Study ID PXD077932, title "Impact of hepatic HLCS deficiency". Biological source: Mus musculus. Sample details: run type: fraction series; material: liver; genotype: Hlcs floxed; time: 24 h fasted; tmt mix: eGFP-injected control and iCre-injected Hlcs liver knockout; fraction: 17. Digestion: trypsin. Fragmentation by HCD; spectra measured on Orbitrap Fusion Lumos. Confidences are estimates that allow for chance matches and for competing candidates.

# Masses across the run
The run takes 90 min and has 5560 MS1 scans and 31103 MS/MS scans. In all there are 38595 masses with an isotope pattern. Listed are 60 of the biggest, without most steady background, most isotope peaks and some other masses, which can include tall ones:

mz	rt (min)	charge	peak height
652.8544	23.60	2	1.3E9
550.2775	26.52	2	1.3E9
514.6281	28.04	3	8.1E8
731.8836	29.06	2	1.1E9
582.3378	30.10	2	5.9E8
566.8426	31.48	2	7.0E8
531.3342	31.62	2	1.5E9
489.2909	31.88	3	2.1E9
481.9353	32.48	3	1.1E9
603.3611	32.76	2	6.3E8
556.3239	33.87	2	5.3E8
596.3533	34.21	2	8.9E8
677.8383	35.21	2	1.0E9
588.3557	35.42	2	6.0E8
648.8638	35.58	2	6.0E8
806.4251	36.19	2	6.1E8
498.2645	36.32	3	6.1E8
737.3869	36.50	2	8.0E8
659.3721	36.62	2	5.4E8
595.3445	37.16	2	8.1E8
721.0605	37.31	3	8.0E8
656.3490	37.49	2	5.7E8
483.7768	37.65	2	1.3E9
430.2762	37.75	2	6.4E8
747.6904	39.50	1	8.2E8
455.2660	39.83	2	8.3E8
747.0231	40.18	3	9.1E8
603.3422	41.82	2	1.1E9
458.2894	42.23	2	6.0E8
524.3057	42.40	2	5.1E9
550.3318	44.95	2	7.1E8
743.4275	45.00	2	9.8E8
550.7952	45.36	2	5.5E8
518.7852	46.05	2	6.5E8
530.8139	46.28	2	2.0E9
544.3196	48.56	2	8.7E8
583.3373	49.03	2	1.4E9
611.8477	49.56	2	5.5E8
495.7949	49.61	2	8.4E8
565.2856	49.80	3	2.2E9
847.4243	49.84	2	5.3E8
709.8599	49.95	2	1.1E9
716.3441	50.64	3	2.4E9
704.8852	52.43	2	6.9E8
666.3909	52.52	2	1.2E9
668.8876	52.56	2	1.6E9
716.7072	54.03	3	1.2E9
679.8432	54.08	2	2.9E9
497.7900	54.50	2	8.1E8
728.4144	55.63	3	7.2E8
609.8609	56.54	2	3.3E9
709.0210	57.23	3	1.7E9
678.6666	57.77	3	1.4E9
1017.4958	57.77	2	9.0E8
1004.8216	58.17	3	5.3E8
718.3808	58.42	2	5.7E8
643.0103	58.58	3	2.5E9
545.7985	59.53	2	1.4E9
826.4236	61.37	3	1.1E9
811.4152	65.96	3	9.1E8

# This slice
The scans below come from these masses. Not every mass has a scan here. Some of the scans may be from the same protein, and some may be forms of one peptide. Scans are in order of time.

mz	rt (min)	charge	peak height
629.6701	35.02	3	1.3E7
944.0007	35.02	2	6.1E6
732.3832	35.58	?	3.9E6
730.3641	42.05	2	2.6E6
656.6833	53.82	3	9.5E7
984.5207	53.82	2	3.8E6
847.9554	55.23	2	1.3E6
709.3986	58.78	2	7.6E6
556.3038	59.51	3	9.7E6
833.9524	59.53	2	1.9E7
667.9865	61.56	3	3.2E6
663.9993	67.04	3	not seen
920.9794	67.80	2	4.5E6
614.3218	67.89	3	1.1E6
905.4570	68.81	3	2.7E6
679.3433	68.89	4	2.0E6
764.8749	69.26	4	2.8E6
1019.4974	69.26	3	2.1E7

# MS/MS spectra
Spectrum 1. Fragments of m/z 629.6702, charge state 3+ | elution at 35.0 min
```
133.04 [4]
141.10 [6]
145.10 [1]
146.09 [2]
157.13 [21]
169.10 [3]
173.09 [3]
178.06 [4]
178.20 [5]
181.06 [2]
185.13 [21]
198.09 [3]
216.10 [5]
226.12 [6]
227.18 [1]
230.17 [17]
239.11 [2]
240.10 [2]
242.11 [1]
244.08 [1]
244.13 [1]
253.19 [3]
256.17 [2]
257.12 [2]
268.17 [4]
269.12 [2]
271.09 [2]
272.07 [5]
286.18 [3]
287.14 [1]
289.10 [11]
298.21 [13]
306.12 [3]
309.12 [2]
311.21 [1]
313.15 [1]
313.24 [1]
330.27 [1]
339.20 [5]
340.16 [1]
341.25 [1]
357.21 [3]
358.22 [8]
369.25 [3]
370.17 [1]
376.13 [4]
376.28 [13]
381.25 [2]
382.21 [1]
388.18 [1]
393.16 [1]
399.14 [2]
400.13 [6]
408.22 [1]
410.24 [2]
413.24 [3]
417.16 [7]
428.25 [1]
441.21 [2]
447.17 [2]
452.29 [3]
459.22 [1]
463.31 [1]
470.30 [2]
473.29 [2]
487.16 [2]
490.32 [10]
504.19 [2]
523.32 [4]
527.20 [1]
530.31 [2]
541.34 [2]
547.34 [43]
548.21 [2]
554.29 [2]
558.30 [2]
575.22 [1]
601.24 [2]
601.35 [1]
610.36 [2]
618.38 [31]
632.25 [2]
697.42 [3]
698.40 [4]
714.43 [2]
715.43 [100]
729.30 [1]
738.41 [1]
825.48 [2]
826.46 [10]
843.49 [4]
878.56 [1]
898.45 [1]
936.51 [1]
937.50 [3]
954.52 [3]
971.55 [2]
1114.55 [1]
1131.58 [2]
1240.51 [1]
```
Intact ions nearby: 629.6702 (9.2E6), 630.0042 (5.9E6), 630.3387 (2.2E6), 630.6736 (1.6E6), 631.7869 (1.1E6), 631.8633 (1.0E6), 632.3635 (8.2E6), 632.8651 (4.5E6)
Peptide: ALLATASQC(cam)QQPAGNK(tmt) - 99%
Peak annotations:
| m/z | ion |
|---|---|
| 376.28 | y1 |
| 490.32 | y2 |
| 547.34 | y3 |
| 618.38 | y4 |
| 715.43 | y5 |
| 358.22 | y5^2 |
| 843.49 | y6 |
| 971.55 | y7 |
| 1131.58 | y8 |
| 185.13 | b2 |
| 298.21 | b3 |
| 369.25 | b4 |
| 470.30 | b5 |
| 541.34 | b6 |
| 473.29 | y2-17 |
| 530.31 | y3-17 |
| 601.35 | y4-17 |
| 698.40 | y5-17 |
| 826.46 | y6-17 |
| 954.52 | y7-17 |
| 1114.55 | y8-17 |
| 452.29 | b5-18 |
| 523.32 | b6-18 |
| 610.36 | b7-18 |
| 738.41 | b8-18 |
| 898.45 | b9-18 |
| 157.13 | a2 |
| 341.25 | a4 |
| 141.10 | internal PA-28 |
| 145.10 | internal AT-28 |
| 169.10 | internal PA |
| 173.09 | internal AT |
| 198.09 | internal SQ-18 |
| 216.10 | internal SQ |
| 226.12 | internal QP |
| 227.18 | internal LL |
| 244.13 | internal ATA |
| 257.12 | internal QQ |
| 268.17 | internal LAT-18 |
| 269.12 | internal ASQ-18 |
| 286.18 | internal LAT |
| 287.14 | internal ASQ |
| 289.10 | internal QC(cam) |
| 340.16 | internal PAGN |
| 357.21 | internal LATA |
| 376.13 | internal SQC(cam) |
| 388.18 | internal TASQ |
| 417.16 | internal QC(cam)Q |
| 447.17 | internal ASQC(cam) |
| 504.19 | internal SQC(cam)Q |
| 133.04 | imm C(cam) |
| 230.17 | cleaved tag |

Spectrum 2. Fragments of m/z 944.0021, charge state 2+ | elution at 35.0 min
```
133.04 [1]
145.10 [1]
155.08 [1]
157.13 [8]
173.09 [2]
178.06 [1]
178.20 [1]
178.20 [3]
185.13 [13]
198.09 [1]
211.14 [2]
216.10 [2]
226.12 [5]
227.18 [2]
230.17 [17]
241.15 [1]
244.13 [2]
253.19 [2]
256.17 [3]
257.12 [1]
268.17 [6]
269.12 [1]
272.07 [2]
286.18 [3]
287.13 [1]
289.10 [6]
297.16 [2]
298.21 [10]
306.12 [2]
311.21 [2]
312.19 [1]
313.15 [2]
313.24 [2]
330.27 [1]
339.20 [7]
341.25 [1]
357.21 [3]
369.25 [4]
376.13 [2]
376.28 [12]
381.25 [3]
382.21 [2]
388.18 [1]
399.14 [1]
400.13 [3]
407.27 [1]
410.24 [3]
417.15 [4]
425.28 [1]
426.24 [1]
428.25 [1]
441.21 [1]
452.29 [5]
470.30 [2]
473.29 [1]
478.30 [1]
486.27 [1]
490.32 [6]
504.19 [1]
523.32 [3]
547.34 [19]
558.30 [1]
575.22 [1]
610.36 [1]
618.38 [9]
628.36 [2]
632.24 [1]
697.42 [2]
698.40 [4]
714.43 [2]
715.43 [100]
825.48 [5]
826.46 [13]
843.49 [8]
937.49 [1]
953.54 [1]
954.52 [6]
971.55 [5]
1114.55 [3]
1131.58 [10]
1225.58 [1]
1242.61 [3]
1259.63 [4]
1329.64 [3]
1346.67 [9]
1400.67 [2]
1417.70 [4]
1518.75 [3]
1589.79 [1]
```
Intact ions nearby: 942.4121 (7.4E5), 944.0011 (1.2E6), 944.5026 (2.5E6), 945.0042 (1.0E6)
The same neutral mass as scan 1, in a different charge state and at about the same time. The peaks in common include that scan's y1, y2, y3, y4, y5, y6, y7 and y8.
Peptide: ALLATASQC(cam)QQPAGNK(tmt) - 99%
Peak annotations:
| m/z | ion |
|---|---|
| 376.28 | y1 |
| 490.32 | y2 |
| 547.34 | y3 |
| 618.38 | y4 |
| 715.43 | y5 |
| 843.49 | y6 |
| 971.55 | y7 |
| 1131.58 | y8 |
| 1259.63 | y9 |
| 1346.67 | y10 |
| 1417.70 | y11 |
| 1518.75 | y12 |
| 1589.79 | y13 |
| 185.13 | b2 |
| 298.21 | b3 |
| 369.25 | b4 |
| 470.30 | b5 |
| 628.36 | b7 |
| 473.29 | y2-17 |
| 698.40 | y5-17 |
| 826.46 | y6-17 |
| 954.52 | y7-17 |
| 1114.55 | y8-17 |
| 1242.61 | y9-17 |
| 1329.64 | y10-17 |
| 1400.67 | y11-17 |
| 452.29 | b5-18 |
| 523.32 | b6-18 |
| 610.36 | b7-18 |
| 157.13 | a2 |
| 341.25 | a4 |
| 145.10 | internal AT-28 |
| 155.08 | internal AT-18 |
| 173.09 | internal AT |
| 198.09 | internal SQ-18 |
| 216.10 | internal SQ |
| 226.12 | internal QP |
| 227.18 | internal LL |
| 244.13 | internal ATA |
| 257.12 | internal QQ |
| 268.17 | internal LAT-18 |
| 269.12 | internal ASQ-18 |
| 286.18 | internal LAT |
| 287.13 | internal ASQ |
| 289.10 | internal QC(cam) |
| 297.16 | internal QPA |
| 357.21 | internal LATA |
| 376.13 | internal SQC(cam) |
| 388.18 | internal TASQ |
| 417.15 | internal QC(cam)Q |
| 504.19 | internal SQC(cam)Q |
| 133.04 | imm C(cam) |
| 230.17 | cleaved tag |

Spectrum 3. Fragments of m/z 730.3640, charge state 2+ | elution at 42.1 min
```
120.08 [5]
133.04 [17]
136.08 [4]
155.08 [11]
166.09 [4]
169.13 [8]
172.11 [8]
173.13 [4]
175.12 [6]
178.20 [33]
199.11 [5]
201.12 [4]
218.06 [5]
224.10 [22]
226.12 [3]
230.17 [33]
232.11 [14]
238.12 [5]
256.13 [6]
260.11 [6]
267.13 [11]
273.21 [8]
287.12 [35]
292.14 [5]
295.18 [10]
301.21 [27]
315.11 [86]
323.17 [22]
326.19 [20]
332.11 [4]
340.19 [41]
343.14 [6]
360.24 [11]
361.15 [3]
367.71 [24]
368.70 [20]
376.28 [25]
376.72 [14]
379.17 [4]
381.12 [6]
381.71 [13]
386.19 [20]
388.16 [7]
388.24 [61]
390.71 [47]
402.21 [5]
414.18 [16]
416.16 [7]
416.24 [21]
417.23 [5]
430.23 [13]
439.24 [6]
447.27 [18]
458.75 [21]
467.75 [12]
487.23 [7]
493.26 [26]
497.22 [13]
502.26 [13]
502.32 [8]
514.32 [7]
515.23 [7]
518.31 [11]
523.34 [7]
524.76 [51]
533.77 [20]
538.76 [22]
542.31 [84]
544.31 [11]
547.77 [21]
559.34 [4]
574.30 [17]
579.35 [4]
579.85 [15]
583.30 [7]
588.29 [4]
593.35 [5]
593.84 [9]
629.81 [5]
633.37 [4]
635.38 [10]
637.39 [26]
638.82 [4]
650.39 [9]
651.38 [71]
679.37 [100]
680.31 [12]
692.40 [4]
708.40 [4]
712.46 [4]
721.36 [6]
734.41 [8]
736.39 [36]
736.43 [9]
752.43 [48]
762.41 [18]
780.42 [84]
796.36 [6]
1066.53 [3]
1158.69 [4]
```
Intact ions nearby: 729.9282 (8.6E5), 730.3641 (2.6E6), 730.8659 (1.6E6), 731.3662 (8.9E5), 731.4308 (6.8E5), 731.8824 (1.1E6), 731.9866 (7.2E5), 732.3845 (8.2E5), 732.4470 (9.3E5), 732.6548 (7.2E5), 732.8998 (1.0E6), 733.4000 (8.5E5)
Peptide: (tmt)-ASPGHTPGC(cam)VTF - 99%
Peak annotations:
| m/z | ion |
|---|---|
| 166.09 | y1 |
| 267.13 | y2 |
| 680.31 | y6 |
| 301.21 | b1 |
| 388.24 | b2 |
| 542.31 | b4 |
| 679.37 | b5 |
| 780.42 | b6 |
| 390.71 | b6^2 |
| 439.24 | b7^2 |
| 467.75 | b8^2 |
| 547.77 | b9^2 |
| 762.41 | b6-18 |
| 381.71 | b6-18^2 |
| 430.23 | b7-18^2 |
| 458.75 | b8-18^2 |
| 538.76 | b9-18^2 |
| 588.29 | b10-18^2 |
| 638.82 | b11-18^2 |
| 273.21 | a1 |
| 360.24 | a2 |
| 514.32 | a4 |
| 651.38 | a5 |
| 752.43 | a6 |
| 721.36 | prec-18^2 |
| 238.12 | internal TPG-18 |
| 256.13 | internal TPG |
| 292.14 | internal PGH |
| 315.11 | internal PGC(cam) |
| 343.14 | internal C(cam)VT-18 |
| 361.15 | internal C(cam)VT |
| 379.17 | internal SPGH |
| 414.18 | internal PGC(cam)V |
| 416.16 | internal TPGC(cam) |
| 515.23 | internal PGC(cam)VT |
| 120.08 | imm F |
| 133.04 | imm C(cam) |
| 230.17 | cleaved tag |

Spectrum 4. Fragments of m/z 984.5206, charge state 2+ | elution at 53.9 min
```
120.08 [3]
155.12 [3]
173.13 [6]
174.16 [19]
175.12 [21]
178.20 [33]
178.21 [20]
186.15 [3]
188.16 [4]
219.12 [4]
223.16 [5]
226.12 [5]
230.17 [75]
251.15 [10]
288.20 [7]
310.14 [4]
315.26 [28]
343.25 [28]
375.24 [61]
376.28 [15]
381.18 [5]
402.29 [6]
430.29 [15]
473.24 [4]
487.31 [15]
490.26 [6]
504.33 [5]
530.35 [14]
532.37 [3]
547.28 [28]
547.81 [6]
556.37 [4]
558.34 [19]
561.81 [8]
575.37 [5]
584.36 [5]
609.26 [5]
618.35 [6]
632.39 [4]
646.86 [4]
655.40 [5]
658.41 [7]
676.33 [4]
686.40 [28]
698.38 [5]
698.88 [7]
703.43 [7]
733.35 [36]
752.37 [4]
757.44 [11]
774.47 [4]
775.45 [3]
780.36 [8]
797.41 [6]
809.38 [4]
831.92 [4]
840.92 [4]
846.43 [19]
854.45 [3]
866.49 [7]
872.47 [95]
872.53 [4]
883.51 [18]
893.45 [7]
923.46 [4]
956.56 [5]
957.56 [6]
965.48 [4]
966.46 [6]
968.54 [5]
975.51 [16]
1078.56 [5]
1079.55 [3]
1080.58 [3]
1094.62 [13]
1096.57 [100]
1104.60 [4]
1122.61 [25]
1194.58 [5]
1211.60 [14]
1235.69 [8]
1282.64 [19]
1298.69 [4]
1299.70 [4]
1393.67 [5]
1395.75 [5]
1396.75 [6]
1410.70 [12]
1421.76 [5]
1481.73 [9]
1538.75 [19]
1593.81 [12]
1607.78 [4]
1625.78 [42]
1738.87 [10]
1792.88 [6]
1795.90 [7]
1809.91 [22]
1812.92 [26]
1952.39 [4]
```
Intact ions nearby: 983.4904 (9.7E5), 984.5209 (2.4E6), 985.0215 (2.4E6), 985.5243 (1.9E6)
Peptide: (tmt)-LSGAQADLHIGEGDSIR - 99%
Peak annotations:
| m/z | ion |
|---|---|
| 175.12 | y1 |
| 288.20 | y2 |
| 375.24 | y3 |
| 490.26 | y4 |
| 547.28 | y5 |
| 676.33 | y6 |
| 733.35 | y7 |
| 846.43 | y8 |
| 1096.57 | y10 |
| 1211.60 | y11 |
| 1282.64 | y12 |
| 1410.70 | y13 |
| 1481.73 | y14 |
| 1538.75 | y15 |
| 1625.78 | y16 |
| 343.25 | b1 |
| 430.29 | b2 |
| 487.31 | b3 |
| 558.34 | b4 |
| 686.40 | b5 |
| 757.44 | b6 |
| 872.47 | b7 |
| 1122.61 | b9 |
| 561.81 | b9^2 |
| 1235.69 | b10 |
| 618.35 | b10^2 |
| 646.86 | b11^2 |
| 1421.76 | b12 |
| 1593.81 | b14 |
| 797.41 | b14^2 |
| 840.92 | b15^2 |
| 473.24 | y4-17 |
| 965.48 | y9-18 |
| 966.46 | y9-17 |
| 1078.56 | y10-18 |
| 1079.55 | y10-17 |
| 1194.58 | y11-17 |
| 1393.67 | y13-17 |
| 1607.78 | y16-18 |
| 854.45 | b7-18 |
| 1104.60 | b9-18 |
| 831.92 | b15-18^2 |
| 315.26 | a1 |
| 402.29 | a2 |
| 530.35 | a4 |
| 658.41 | a5 |
| 1094.62 | a9 |
| 975.51 | prec-18^2 |
| 223.16 | internal LH-28 |
| 251.15 | internal LH |
| 230.17 | cleaved tag |

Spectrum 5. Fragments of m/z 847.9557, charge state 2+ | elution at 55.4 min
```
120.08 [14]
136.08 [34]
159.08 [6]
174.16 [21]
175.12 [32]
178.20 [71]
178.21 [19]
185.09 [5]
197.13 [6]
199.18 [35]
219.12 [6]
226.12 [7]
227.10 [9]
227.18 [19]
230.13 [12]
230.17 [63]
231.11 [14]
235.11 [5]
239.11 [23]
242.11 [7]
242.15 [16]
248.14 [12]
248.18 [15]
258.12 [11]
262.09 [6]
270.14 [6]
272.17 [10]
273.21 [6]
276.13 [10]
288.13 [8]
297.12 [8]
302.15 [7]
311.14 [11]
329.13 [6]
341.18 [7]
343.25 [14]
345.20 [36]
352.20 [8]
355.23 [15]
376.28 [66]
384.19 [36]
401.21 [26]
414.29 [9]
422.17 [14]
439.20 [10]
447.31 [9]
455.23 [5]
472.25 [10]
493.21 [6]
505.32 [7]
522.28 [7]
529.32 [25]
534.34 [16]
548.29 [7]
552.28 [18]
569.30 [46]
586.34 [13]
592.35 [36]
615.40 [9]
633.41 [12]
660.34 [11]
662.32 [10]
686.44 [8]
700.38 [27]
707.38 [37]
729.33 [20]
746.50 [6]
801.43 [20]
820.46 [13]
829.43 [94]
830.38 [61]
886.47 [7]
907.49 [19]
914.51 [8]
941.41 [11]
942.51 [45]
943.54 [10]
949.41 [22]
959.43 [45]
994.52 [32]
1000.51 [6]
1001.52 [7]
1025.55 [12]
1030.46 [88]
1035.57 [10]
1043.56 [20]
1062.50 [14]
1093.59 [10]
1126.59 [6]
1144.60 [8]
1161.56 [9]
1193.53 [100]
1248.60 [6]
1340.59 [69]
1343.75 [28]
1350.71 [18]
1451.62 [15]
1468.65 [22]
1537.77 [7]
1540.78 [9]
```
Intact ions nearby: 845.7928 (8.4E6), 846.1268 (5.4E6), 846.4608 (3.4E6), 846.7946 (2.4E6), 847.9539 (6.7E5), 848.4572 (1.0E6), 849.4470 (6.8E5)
Peptide: (tmt)-N(deam)SLDC(cam)EIVSAK(tmt) - 85%
Peak annotations:
| m/z | ion |
|---|---|
| 376.28 | y1 |
| 447.31 | y2 |
| 534.34 | y3 |
| 633.41 | y4 |
| 746.50 | y5 |
| 1035.57 | y7 |
| 1350.71 | y10 |
| 345.20 | b1 |
| 660.34 | b4 |
| 949.41 | b6 |
| 1062.50 | b7 |
| 1161.56 | b8 |
| 1248.60 | b9 |
| 615.40 | y4-18 |
| 230.17 | cleaved tag |

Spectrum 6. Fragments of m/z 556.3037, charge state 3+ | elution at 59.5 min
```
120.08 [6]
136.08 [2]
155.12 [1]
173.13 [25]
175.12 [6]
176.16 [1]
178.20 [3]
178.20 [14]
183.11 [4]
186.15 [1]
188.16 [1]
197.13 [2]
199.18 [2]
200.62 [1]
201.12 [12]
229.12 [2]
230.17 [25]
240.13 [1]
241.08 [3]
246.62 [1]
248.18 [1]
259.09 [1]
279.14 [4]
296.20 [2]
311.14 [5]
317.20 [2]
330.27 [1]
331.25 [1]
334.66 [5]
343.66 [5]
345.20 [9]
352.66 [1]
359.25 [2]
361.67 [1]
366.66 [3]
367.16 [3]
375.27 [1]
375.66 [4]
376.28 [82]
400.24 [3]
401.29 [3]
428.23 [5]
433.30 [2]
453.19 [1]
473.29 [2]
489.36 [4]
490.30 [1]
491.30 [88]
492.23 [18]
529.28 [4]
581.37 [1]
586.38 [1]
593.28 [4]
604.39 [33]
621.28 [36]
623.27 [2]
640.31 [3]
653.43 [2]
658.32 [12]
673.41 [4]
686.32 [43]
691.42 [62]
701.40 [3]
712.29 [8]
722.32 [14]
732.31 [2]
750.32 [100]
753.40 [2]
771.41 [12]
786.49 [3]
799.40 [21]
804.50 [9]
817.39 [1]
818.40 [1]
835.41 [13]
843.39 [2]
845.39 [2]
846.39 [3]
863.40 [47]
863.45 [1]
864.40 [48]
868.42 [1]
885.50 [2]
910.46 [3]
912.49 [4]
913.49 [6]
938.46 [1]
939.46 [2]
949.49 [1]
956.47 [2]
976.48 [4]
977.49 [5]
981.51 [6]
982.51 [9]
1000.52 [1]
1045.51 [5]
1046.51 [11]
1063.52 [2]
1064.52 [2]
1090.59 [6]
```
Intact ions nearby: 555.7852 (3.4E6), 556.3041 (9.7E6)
Peptide: (tmt)-DM(ox)EELLSLDK(tmt) - 99%
Peak annotations:
| m/z | ion |
|---|---|
| 376.28 | y1 |
| 491.30 | y2 |
| 604.39 | y3 |
| 691.42 | y4 |
| 804.50 | y5 |
| 345.20 | b1 |
| 492.23 | b2 |
| 621.28 | b3 |
| 750.32 | b4 |
| 863.40 | b5 |
| 976.48 | b6 |
| 1063.52 | b7 |
| 359.25 | y1-17 |
| 473.29 | y2-18 |
| 586.38 | y3-18 |
| 673.41 | y4-18 |
| 786.49 | y5-18 |
| 428.23 | b2-64 |
| 686.32 | b4-64 |
| 732.31 | b4-18 |
| 799.40 | b5-64 |
| 845.39 | b5-18 |
| 912.49 | b6-64 |
| 1045.51 | b7-18 |
| 317.20 | a1 |
| 593.28 | a3 |
| 722.32 | a4 |
| 835.41 | a5 |
| 173.13 | internal LS-28 |
| 183.11 | internal LS-18 |
| 201.12 | internal LS |
| 229.12 | internal LD |
| 241.08 | internal EE-18 |
| 259.09 | internal EE |
| 230.17 | cleaved tag |
| 864.40 | b5 M+1 |

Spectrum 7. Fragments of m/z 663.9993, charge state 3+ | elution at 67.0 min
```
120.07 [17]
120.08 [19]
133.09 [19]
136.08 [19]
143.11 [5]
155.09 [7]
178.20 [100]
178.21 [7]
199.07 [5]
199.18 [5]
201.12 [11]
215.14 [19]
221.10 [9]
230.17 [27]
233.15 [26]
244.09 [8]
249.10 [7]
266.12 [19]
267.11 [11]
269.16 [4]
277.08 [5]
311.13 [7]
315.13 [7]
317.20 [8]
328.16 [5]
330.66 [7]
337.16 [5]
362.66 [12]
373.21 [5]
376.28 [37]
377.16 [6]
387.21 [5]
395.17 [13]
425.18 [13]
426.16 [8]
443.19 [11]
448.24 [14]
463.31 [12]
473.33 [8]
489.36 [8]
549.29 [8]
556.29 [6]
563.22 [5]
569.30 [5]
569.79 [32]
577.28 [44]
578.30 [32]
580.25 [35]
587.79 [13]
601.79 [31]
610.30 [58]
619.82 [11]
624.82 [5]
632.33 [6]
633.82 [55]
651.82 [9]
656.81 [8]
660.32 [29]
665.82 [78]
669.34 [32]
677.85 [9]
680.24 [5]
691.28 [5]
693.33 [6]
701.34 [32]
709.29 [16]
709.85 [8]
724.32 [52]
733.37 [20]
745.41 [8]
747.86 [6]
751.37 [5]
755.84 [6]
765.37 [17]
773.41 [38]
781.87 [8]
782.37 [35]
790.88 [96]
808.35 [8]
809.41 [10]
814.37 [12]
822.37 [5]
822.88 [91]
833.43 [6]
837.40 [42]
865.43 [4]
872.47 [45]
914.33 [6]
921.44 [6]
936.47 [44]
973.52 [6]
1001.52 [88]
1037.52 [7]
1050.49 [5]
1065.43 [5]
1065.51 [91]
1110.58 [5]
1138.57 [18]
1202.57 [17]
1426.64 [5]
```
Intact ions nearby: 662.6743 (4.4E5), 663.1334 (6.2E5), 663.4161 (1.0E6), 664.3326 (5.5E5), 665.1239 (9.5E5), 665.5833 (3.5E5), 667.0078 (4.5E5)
Peptide: (tmt)-SMEM(ox)LVEHQAQDILT - 99%
Peak annotations:
| m/z | ion |
|---|---|
| 120.07 | y1 |
| 233.15 | y2 |
| 317.20 | b1 |
| 448.24 | b2 |
| 577.28 | b3 |
| 724.32 | b4 |
| 837.40 | b5 |
| 936.47 | b6 |
| 1065.51 | b7 |
| 1202.57 | b8 |
| 601.79 | b8^2 |
| 665.82 | b9^2 |
| 701.34 | b10^2 |
| 765.37 | b11^2 |
| 822.88 | b12^2 |
| 215.14 | y2-18 |
| 660.32 | b4-64 |
| 773.41 | b5-64 |
| 872.47 | b6-64 |
| 1001.52 | b7-64 |
| 1138.57 | b8-64 |
| 656.81 | b9-18^2 |
| 814.37 | b12-17^2 |
| 549.29 | a3 |
| 809.41 | a5 |
| 1037.52 | a7 |
| 315.13 | internal AQD |
| 328.16 | internal QAQ |
| 337.16 | internal HQA |
| 377.16 | internal EHQ-18 |
| 395.17 | internal EHQ |
| 443.19 | internal QAQD |
| 230.17 | cleaved tag |

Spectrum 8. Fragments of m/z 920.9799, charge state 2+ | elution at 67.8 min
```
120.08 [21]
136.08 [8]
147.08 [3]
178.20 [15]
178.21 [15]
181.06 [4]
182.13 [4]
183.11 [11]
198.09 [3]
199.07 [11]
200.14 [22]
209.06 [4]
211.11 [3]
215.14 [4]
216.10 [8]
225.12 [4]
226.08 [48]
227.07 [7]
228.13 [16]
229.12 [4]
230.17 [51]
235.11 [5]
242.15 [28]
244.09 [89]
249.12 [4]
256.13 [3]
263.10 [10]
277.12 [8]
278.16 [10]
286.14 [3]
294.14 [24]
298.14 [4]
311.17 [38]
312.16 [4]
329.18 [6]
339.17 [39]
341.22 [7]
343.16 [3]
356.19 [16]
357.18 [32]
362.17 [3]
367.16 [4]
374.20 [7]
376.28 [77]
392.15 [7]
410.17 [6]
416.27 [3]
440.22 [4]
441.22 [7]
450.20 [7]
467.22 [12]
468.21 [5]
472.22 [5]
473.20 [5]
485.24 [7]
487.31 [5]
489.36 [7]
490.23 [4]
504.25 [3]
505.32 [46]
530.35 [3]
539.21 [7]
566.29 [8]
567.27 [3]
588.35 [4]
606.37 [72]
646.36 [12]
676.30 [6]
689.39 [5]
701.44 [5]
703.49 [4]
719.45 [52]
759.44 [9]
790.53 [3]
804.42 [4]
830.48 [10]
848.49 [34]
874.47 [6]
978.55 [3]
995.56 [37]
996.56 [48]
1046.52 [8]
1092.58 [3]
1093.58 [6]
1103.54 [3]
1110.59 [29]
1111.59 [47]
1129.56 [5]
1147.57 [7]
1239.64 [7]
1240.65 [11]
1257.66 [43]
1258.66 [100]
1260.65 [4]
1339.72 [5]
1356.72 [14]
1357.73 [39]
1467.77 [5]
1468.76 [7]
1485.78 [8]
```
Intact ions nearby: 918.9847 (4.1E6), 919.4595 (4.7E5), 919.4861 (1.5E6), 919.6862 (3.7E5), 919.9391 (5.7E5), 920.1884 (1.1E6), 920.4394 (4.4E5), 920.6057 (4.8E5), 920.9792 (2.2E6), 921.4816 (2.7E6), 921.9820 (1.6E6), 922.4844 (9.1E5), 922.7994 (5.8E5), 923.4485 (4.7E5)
Peptide: ENIQVFDFELTEK(tmt) - 99%
Peak annotations:
| m/z | ion |
|---|---|
| 376.28 | y1 |
| 505.32 | y2 |
| 606.37 | y3 |
| 719.45 | y4 |
| 848.49 | y5 |
| 995.56 | y6 |
| 1110.59 | y7 |
| 1257.66 | y8 |
| 1356.72 | y9 |
| 244.09 | b2 |
| 357.18 | b3 |
| 485.24 | b4 |
| 487.31 | y2-18 |
| 588.35 | y3-18 |
| 701.44 | y4-18 |
| 830.48 | y5-18 |
| 1092.58 | y7-18 |
| 1239.64 | y8-18 |
| 1467.77 | y10-17 |
| 226.08 | b2-18 |
| 227.07 | b2-17 |
| 339.17 | b3-18 |
| 467.22 | b4-18 |
| 468.21 | b4-17 |
| 566.29 | b5-18 |
| 567.27 | b5-17 |
| 216.10 | a2 |
| 329.18 | a3 |
| 200.14 | internal NI-28 |
| 215.14 | internal LT |
| 228.13 | internal NI |
| 235.11 | internal FD-28 |
| 242.15 | internal IQ |
| 249.12 | internal FE-28 |
| 263.10 | internal FD |
| 277.12 | internal FE |
| 341.22 | internal IQV |
| 356.19 | internal NIQ |
| 362.17 | internal VFD |
| 392.15 | internal DFE |
| 410.17 | internal FDF |
| 490.23 | internal QVFD |
| 539.21 | internal FDFE |
| 120.08 | imm F |
| 230.17 | cleaved tag |
| 1468.76 | y10-17 M+1 |

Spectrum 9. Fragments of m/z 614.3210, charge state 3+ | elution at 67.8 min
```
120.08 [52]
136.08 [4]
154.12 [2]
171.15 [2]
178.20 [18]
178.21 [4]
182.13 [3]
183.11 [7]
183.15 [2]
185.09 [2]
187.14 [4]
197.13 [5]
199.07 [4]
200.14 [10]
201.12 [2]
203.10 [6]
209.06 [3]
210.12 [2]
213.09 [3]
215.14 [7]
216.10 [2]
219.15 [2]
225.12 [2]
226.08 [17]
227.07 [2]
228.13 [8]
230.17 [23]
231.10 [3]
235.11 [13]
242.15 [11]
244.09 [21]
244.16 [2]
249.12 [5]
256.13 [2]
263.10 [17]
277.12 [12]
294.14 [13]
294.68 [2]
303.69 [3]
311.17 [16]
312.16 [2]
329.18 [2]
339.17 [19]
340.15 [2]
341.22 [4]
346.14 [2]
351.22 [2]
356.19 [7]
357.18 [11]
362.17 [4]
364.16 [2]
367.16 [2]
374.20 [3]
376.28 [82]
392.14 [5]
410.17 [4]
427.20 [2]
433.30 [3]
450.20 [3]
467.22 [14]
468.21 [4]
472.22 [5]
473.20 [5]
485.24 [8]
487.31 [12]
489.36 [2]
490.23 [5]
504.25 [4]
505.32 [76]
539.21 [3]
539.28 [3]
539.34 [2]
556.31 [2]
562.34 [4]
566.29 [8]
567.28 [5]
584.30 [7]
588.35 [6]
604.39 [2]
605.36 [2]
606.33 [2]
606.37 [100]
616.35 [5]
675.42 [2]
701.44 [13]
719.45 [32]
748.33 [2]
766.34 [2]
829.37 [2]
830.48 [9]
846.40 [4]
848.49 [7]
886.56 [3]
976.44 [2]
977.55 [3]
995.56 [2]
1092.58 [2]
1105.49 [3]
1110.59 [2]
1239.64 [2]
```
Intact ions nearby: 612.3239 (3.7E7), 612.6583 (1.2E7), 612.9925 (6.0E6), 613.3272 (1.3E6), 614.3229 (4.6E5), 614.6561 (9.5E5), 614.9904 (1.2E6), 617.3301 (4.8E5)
Same neutral mass as scan 8, at another charge and at about the same time. The peaks in common include that scan's b4, y1, y2, y3, y4, y5, y6 and y7.
Peptide: ENIQVFDFELTEK(tmt) - 99%
Peak annotations:
| m/z | ion |
|---|---|
| 376.28 | y1 |
| 505.32 | y2 |
| 606.37 | y3 |
| 303.69 | y3^2 |
| 719.45 | y4 |
| 848.49 | y5 |
| 995.56 | y6 |
| 1110.59 | y7 |
| 244.09 | b2 |
| 357.18 | b3 |
| 485.24 | b4 |
| 584.30 | b5 |
| 846.40 | b7 |
| 487.31 | y2-18 |
| 244.16 | y2-18^2 |
| 588.35 | y3-18 |
| 294.68 | y3-18^2 |
| 701.44 | y4-18 |
| 351.22 | y4-18^2 |
| 830.48 | y5-18 |
| 977.55 | y6-18 |
| 1092.58 | y7-18 |
| 1239.64 | y8-18 |
| 226.08 | b2-18 |
| 227.07 | b2-17 |
| 339.17 | b3-18 |
| 340.15 | b3-17 |
| 467.22 | b4-18 |
| 468.21 | b4-17 |
| 566.29 | b5-18 |
| 567.28 | b5-17 |
| 829.37 | b7-17 |
| 976.44 | b8-17 |
| 1105.49 | b9-17 |
| 216.10 | a2 |
| 329.18 | a3 |
| 556.31 | a5 |
| 187.14 | internal LT-28 |
| 197.13 | internal LT-18 |
| 200.14 | internal NI-28 |
| 203.10 | internal TE-28 |
| 213.09 | internal TE-18 |
| 215.14 | internal LT |
| 228.13 | internal NI |
| 231.10 | internal TE |
| 235.11 | internal FD-28 |
| 242.15 | internal IQ |
| 249.12 | internal FE-28 |
| 263.10 | internal FD |
| 277.12 | internal FE |
| 341.22 | internal IQV |
| 356.19 | internal NIQ |
| 362.17 | internal VFD |
| 392.14 | internal DFE |
| 410.17 | internal FDF |
| 490.23 | internal QVFD |
| 539.21 | internal FDFE |
| 120.08 | imm F |
| 230.17 | cleaved tag |

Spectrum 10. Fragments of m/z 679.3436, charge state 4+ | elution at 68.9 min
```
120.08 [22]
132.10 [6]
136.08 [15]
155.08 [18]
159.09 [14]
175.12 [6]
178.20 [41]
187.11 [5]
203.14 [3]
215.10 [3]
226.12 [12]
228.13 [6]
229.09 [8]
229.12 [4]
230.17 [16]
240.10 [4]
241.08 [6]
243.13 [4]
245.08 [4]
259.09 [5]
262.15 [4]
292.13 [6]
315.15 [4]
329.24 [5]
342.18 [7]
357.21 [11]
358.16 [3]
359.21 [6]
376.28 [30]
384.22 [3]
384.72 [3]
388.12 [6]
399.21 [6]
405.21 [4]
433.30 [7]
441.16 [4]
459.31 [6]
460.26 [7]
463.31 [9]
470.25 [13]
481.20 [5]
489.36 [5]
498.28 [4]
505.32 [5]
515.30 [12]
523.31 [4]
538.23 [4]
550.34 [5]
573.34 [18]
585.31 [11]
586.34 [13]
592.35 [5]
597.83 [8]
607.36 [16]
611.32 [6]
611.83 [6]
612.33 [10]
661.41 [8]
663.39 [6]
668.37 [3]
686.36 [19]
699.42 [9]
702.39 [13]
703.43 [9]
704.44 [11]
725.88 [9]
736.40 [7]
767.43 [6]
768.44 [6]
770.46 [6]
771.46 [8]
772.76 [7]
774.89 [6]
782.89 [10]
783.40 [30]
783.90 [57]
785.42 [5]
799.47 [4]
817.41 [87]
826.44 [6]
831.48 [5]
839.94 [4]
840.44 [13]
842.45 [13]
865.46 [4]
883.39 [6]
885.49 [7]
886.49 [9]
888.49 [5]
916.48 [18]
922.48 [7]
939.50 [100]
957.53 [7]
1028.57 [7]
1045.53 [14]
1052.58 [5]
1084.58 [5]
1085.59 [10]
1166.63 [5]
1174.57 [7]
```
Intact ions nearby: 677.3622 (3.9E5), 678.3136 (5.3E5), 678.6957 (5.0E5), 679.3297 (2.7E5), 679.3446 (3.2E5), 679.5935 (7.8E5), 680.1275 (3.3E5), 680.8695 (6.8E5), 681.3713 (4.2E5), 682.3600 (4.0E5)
Peptide: (tmt)-ETIEDVEEM(ox)LNNLPGVTSVHSR - 99%
Peak annotations:
| m/z | ion |
|---|---|
| 175.12 | y1 |
| 262.15 | y2 |
| 399.21 | y3 |
| 498.28 | y4 |
| 585.31 | y5 |
| 686.36 | y6 |
| 785.42 | y7 |
| 842.45 | y8 |
| 939.50 | y9 |
| 470.25 | y9^2 |
| 1052.58 | y10 |
| 1166.63 | y11 |
| 359.21 | b1 |
| 460.26 | b2 |
| 573.34 | b3 |
| 702.39 | b4 |
| 817.41 | b5 |
| 916.48 | b6 |
| 1045.53 | b7 |
| 1174.57 | b8 |
| 922.48 | y9-17 |
| 888.49 | a6 |
| 342.18 | internal LNN |
| 358.16 | internal IED |
| 230.17 | cleaved tag |

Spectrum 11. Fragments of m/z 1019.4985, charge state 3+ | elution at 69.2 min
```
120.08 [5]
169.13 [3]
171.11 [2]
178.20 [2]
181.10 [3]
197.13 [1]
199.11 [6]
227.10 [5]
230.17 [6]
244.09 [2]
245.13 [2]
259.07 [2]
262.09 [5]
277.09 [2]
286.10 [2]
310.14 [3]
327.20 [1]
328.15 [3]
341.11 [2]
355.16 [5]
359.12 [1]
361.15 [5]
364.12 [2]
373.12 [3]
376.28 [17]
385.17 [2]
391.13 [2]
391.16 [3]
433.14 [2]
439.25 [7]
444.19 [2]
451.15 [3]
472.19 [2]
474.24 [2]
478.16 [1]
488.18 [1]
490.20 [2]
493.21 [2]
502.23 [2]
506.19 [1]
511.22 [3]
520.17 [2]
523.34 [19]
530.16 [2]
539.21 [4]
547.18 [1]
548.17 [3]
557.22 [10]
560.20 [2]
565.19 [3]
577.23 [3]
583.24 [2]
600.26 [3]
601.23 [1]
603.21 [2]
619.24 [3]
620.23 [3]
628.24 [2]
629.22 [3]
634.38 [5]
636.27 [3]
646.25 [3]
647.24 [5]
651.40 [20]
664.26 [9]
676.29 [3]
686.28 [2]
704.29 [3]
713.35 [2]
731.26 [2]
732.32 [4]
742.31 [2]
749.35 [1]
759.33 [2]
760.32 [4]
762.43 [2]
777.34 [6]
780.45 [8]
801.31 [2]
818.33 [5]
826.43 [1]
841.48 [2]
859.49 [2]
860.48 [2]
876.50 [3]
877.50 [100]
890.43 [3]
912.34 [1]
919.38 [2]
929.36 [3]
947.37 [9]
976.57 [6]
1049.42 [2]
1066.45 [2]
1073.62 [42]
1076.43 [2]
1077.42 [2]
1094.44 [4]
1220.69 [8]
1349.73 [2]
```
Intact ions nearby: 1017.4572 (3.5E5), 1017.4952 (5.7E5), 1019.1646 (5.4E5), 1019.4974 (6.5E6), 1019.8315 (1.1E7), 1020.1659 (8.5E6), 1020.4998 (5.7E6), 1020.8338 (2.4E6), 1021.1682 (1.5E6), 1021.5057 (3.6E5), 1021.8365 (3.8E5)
Peptide: SSEM(ox)NVLIPTEGGDFNEFPVPEQFK(tmt) - 99%
Peak annotations:
| m/z | ion |
|---|---|
| 376.28 | y1 |
| 523.34 | y2 |
| 651.40 | y3 |
| 780.45 | y4 |
| 877.50 | y5 |
| 439.25 | y5^2 |
| 976.57 | y6 |
| 1073.62 | y7 |
| 1220.69 | y8 |
| 1349.73 | y9 |
| 451.15 | b4 |
| 565.19 | b5 |
| 664.26 | b6 |
| 777.34 | b7 |
| 890.43 | b8 |
| 634.38 | y3-17 |
| 762.43 | y4-18 |
| 859.49 | y5-18 |
| 860.48 | y5-17 |
| 286.10 | b3-18 |
| 433.14 | b4-18 |
| 547.18 | b5-18 |
| 548.17 | b5-17 |
| 600.26 | b6-64 |
| 646.25 | b6-18 |
| 647.24 | b6-17 |
| 713.35 | b7-64 |
| 759.33 | b7-18 |
| 760.32 | b7-17 |
| 826.43 | b8-64 |
| 636.27 | a6 |
| 749.35 | a7 |
| 169.13 | internal PV-28 |
| 171.11 | internal PT-28 |
| 181.10 | internal PT-18 |
| 197.13 | internal PV |
| 199.11 | internal PT |
| 227.10 | internal PE |
| 244.09 | internal NE |
| 245.13 | internal FP |
| 259.07 | internal EM(ox)-18 |
| 262.09 | internal M(ox)N |
| 277.09 | internal EM(ox) |
| 310.14 | internal PTE-18 |
| 327.20 | internal NVL |
| 328.15 | internal PTE |
| 355.16 | internal PEQ |
| 359.12 | internal EGGD |
| 361.15 | internal M(ox)NV |
| 364.12 | internal SEM(ox) |
| 373.12 | internal EM(ox)N-18 |
| 385.17 | internal PTEG |
| 391.13 | internal EM(ox)N |
| 391.16 | internal FNE |
| 474.24 | internal M(ox)NVL |
| 478.16 | internal SEM(ox)N |
| 490.20 | internal EM(ox)NV |
| 502.23 | internal PEQF |
| 506.19 | internal DFNE |
| 557.22 | internal PTEGGD |
| 120.08 | imm F |
| 230.17 | cleaved tag |

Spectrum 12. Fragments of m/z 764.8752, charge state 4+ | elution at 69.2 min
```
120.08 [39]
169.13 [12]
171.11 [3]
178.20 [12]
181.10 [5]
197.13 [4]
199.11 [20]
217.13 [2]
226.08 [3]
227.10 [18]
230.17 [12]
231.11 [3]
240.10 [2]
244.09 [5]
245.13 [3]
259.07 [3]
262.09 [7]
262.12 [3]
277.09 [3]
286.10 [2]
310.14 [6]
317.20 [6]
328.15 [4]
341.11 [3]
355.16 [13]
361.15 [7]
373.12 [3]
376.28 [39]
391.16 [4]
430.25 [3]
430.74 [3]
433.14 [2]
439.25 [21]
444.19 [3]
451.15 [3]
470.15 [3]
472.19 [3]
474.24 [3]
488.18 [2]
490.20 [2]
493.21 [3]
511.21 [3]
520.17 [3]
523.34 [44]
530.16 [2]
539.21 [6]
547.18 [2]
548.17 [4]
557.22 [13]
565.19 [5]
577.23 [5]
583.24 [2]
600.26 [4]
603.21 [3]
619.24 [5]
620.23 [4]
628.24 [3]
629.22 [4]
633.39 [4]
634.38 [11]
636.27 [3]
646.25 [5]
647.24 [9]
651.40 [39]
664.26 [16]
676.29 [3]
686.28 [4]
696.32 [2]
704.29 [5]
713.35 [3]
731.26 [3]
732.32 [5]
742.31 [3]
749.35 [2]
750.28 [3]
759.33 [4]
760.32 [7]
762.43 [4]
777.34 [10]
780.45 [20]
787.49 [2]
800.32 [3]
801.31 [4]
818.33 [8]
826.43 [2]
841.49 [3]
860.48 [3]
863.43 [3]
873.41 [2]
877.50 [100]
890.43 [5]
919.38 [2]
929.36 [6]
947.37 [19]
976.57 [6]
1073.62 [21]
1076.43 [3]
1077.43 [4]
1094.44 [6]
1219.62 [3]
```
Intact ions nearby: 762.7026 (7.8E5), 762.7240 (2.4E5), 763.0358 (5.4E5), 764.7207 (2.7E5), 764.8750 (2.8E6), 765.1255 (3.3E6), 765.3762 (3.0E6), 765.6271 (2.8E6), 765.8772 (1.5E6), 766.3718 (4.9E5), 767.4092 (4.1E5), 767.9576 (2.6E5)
Same neutral mass as scan 11, at another charge and at about the same time. Recurring here: scan 11's y1, y2, y3, y4, y5, y5^2, y6 and y7.
Peptide: SSEM(ox)NVLIPTEGGDFNEFPVPEQFK(tmt) - 99%
Peak annotations:
| m/z | ion |
|---|---|
| 376.28 | y1 |
| 523.34 | y2 |
| 651.40 | y3 |
| 780.45 | y4 |
| 877.50 | y5 |
| 439.25 | y5^2 |
| 976.57 | y6 |
| 1073.62 | y7 |
| 863.43 | y12^2 |
| 451.15 | b4 |
| 565.19 | b5 |
| 664.26 | b6 |
| 777.34 | b7 |
| 890.43 | b8 |
| 633.39 | y3-18 |
| 634.38 | y3-17 |
| 762.43 | y4-18 |
| 860.48 | y5-17 |
| 430.25 | y5-18^2 |
| 430.74 | y5-17^2 |
| 286.10 | b3-18 |
| 433.14 | b4-18 |
| 547.18 | b5-18 |
| 548.17 | b5-17 |
| 600.26 | b6-64 |
| 646.25 | b6-18 |
| 647.24 | b6-17 |
| 713.35 | b7-64 |
| 759.33 | b7-18 |
| 760.32 | b7-17 |
| 826.43 | b8-64 |
| 873.41 | b8-17 |
| 636.27 | a6 |
| 749.35 | a7 |
| 169.13 | internal PV-28 |
| 171.11 | internal PT-28 |
| 181.10 | internal PT-18 |
| 197.13 | internal PV |
| 199.11 | internal PT |
| 217.13 | internal FP-28 |
| 226.08 | internal NE-18 |
| 227.10 | internal PE |
| 244.09 | internal NE |
| 245.13 | internal FP |
| 259.07 | internal EM(ox)-18 |
| 262.09 | internal M(ox)N |
| 262.12 | internal FN |
| 277.09 | internal EM(ox) |
| 310.14 | internal PTE-18 |
| 328.15 | internal PTE |
| 355.16 | internal PEQ |
| 361.15 | internal M(ox)NV |
| 391.16 | internal FNE |
| 474.24 | internal M(ox)NVL |
| 490.20 | internal EM(ox)NV |
| 557.22 | internal PTEGGD |
| 120.08 | imm F |
| 230.17 | cleaved tag |

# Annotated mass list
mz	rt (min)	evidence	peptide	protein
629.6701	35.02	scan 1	ALLATASQC(cam)QQPAGNK(tmt)	Cap1
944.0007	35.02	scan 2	ALLATASQC(cam)QQPAGNK(tmt)	Cap1
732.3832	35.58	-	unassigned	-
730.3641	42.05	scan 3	(tmt)-ASPGHTPGC(cam)VTF	Ethe1
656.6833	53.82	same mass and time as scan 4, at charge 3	(tmt)-LSGAQADLHIGEGDSIR	Ethe1
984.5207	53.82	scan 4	(tmt)-LSGAQADLHIGEGDSIR	Ethe1
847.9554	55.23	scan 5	(tmt)-N(deam)SLDC(cam)EIVSAK(tmt)	Cap1
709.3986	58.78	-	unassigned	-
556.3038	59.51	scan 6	(tmt)-DM(ox)EELLSLDK(tmt)	Akr1e2
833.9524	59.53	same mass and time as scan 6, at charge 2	(tmt)-DM(ox)EELLSLDK(tmt)	Akr1e2
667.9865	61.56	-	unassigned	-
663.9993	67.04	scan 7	(tmt)-SMEM(ox)LVEHQAQDILT	Psmd13
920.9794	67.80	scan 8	ENIQVFDFELTEK(tmt)	Akr1e2
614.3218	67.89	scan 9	ENIQVFDFELTEK(tmt)	Akr1e2
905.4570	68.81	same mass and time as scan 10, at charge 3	(tmt)-ETIEDVEEM(ox)LNNLPGVTSVHSR	Psmd13
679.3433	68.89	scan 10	(tmt)-ETIEDVEEM(ox)LNNLPGVTSVHSR	Psmd13
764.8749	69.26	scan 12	SSEM(ox)NVLIPTEGGDFNEFPVPEQFK(tmt)	Cap1
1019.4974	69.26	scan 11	SSEM(ox)NVLIPTEGGDFNEFPVPEQFK(tmt)	Cap1

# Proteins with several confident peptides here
- Scans 1, 2, 5, 11 and 12: 3 peptides of Adenylyl cyclase-associated protein 1 (Cap1, P40124). These scans cover residues 84-99 and 422-457 of its 474 residues.
- Scans 3 and 4: 2 peptides of Persulfide dioxygenase ETHE1, mitochondrial (Ethe1, Q9DCM0). These scans cover residues 105-121 and 131-142 of its 254 residues.
- Scans 6, 8 and 9: 2 peptides of 1,5-anhydro-D-fructose reductase (Akr1e2, Q9DCT1). These scans cover residues 257-279 of its 301 residues.
- Scans 7 and 10: 2 peptides of 26S proteasome non-ATPase regulatory subunit 13 (Psmd13, Q9WVJ2). These scans cover residues 133-154 and 362-376 of its 376 residues.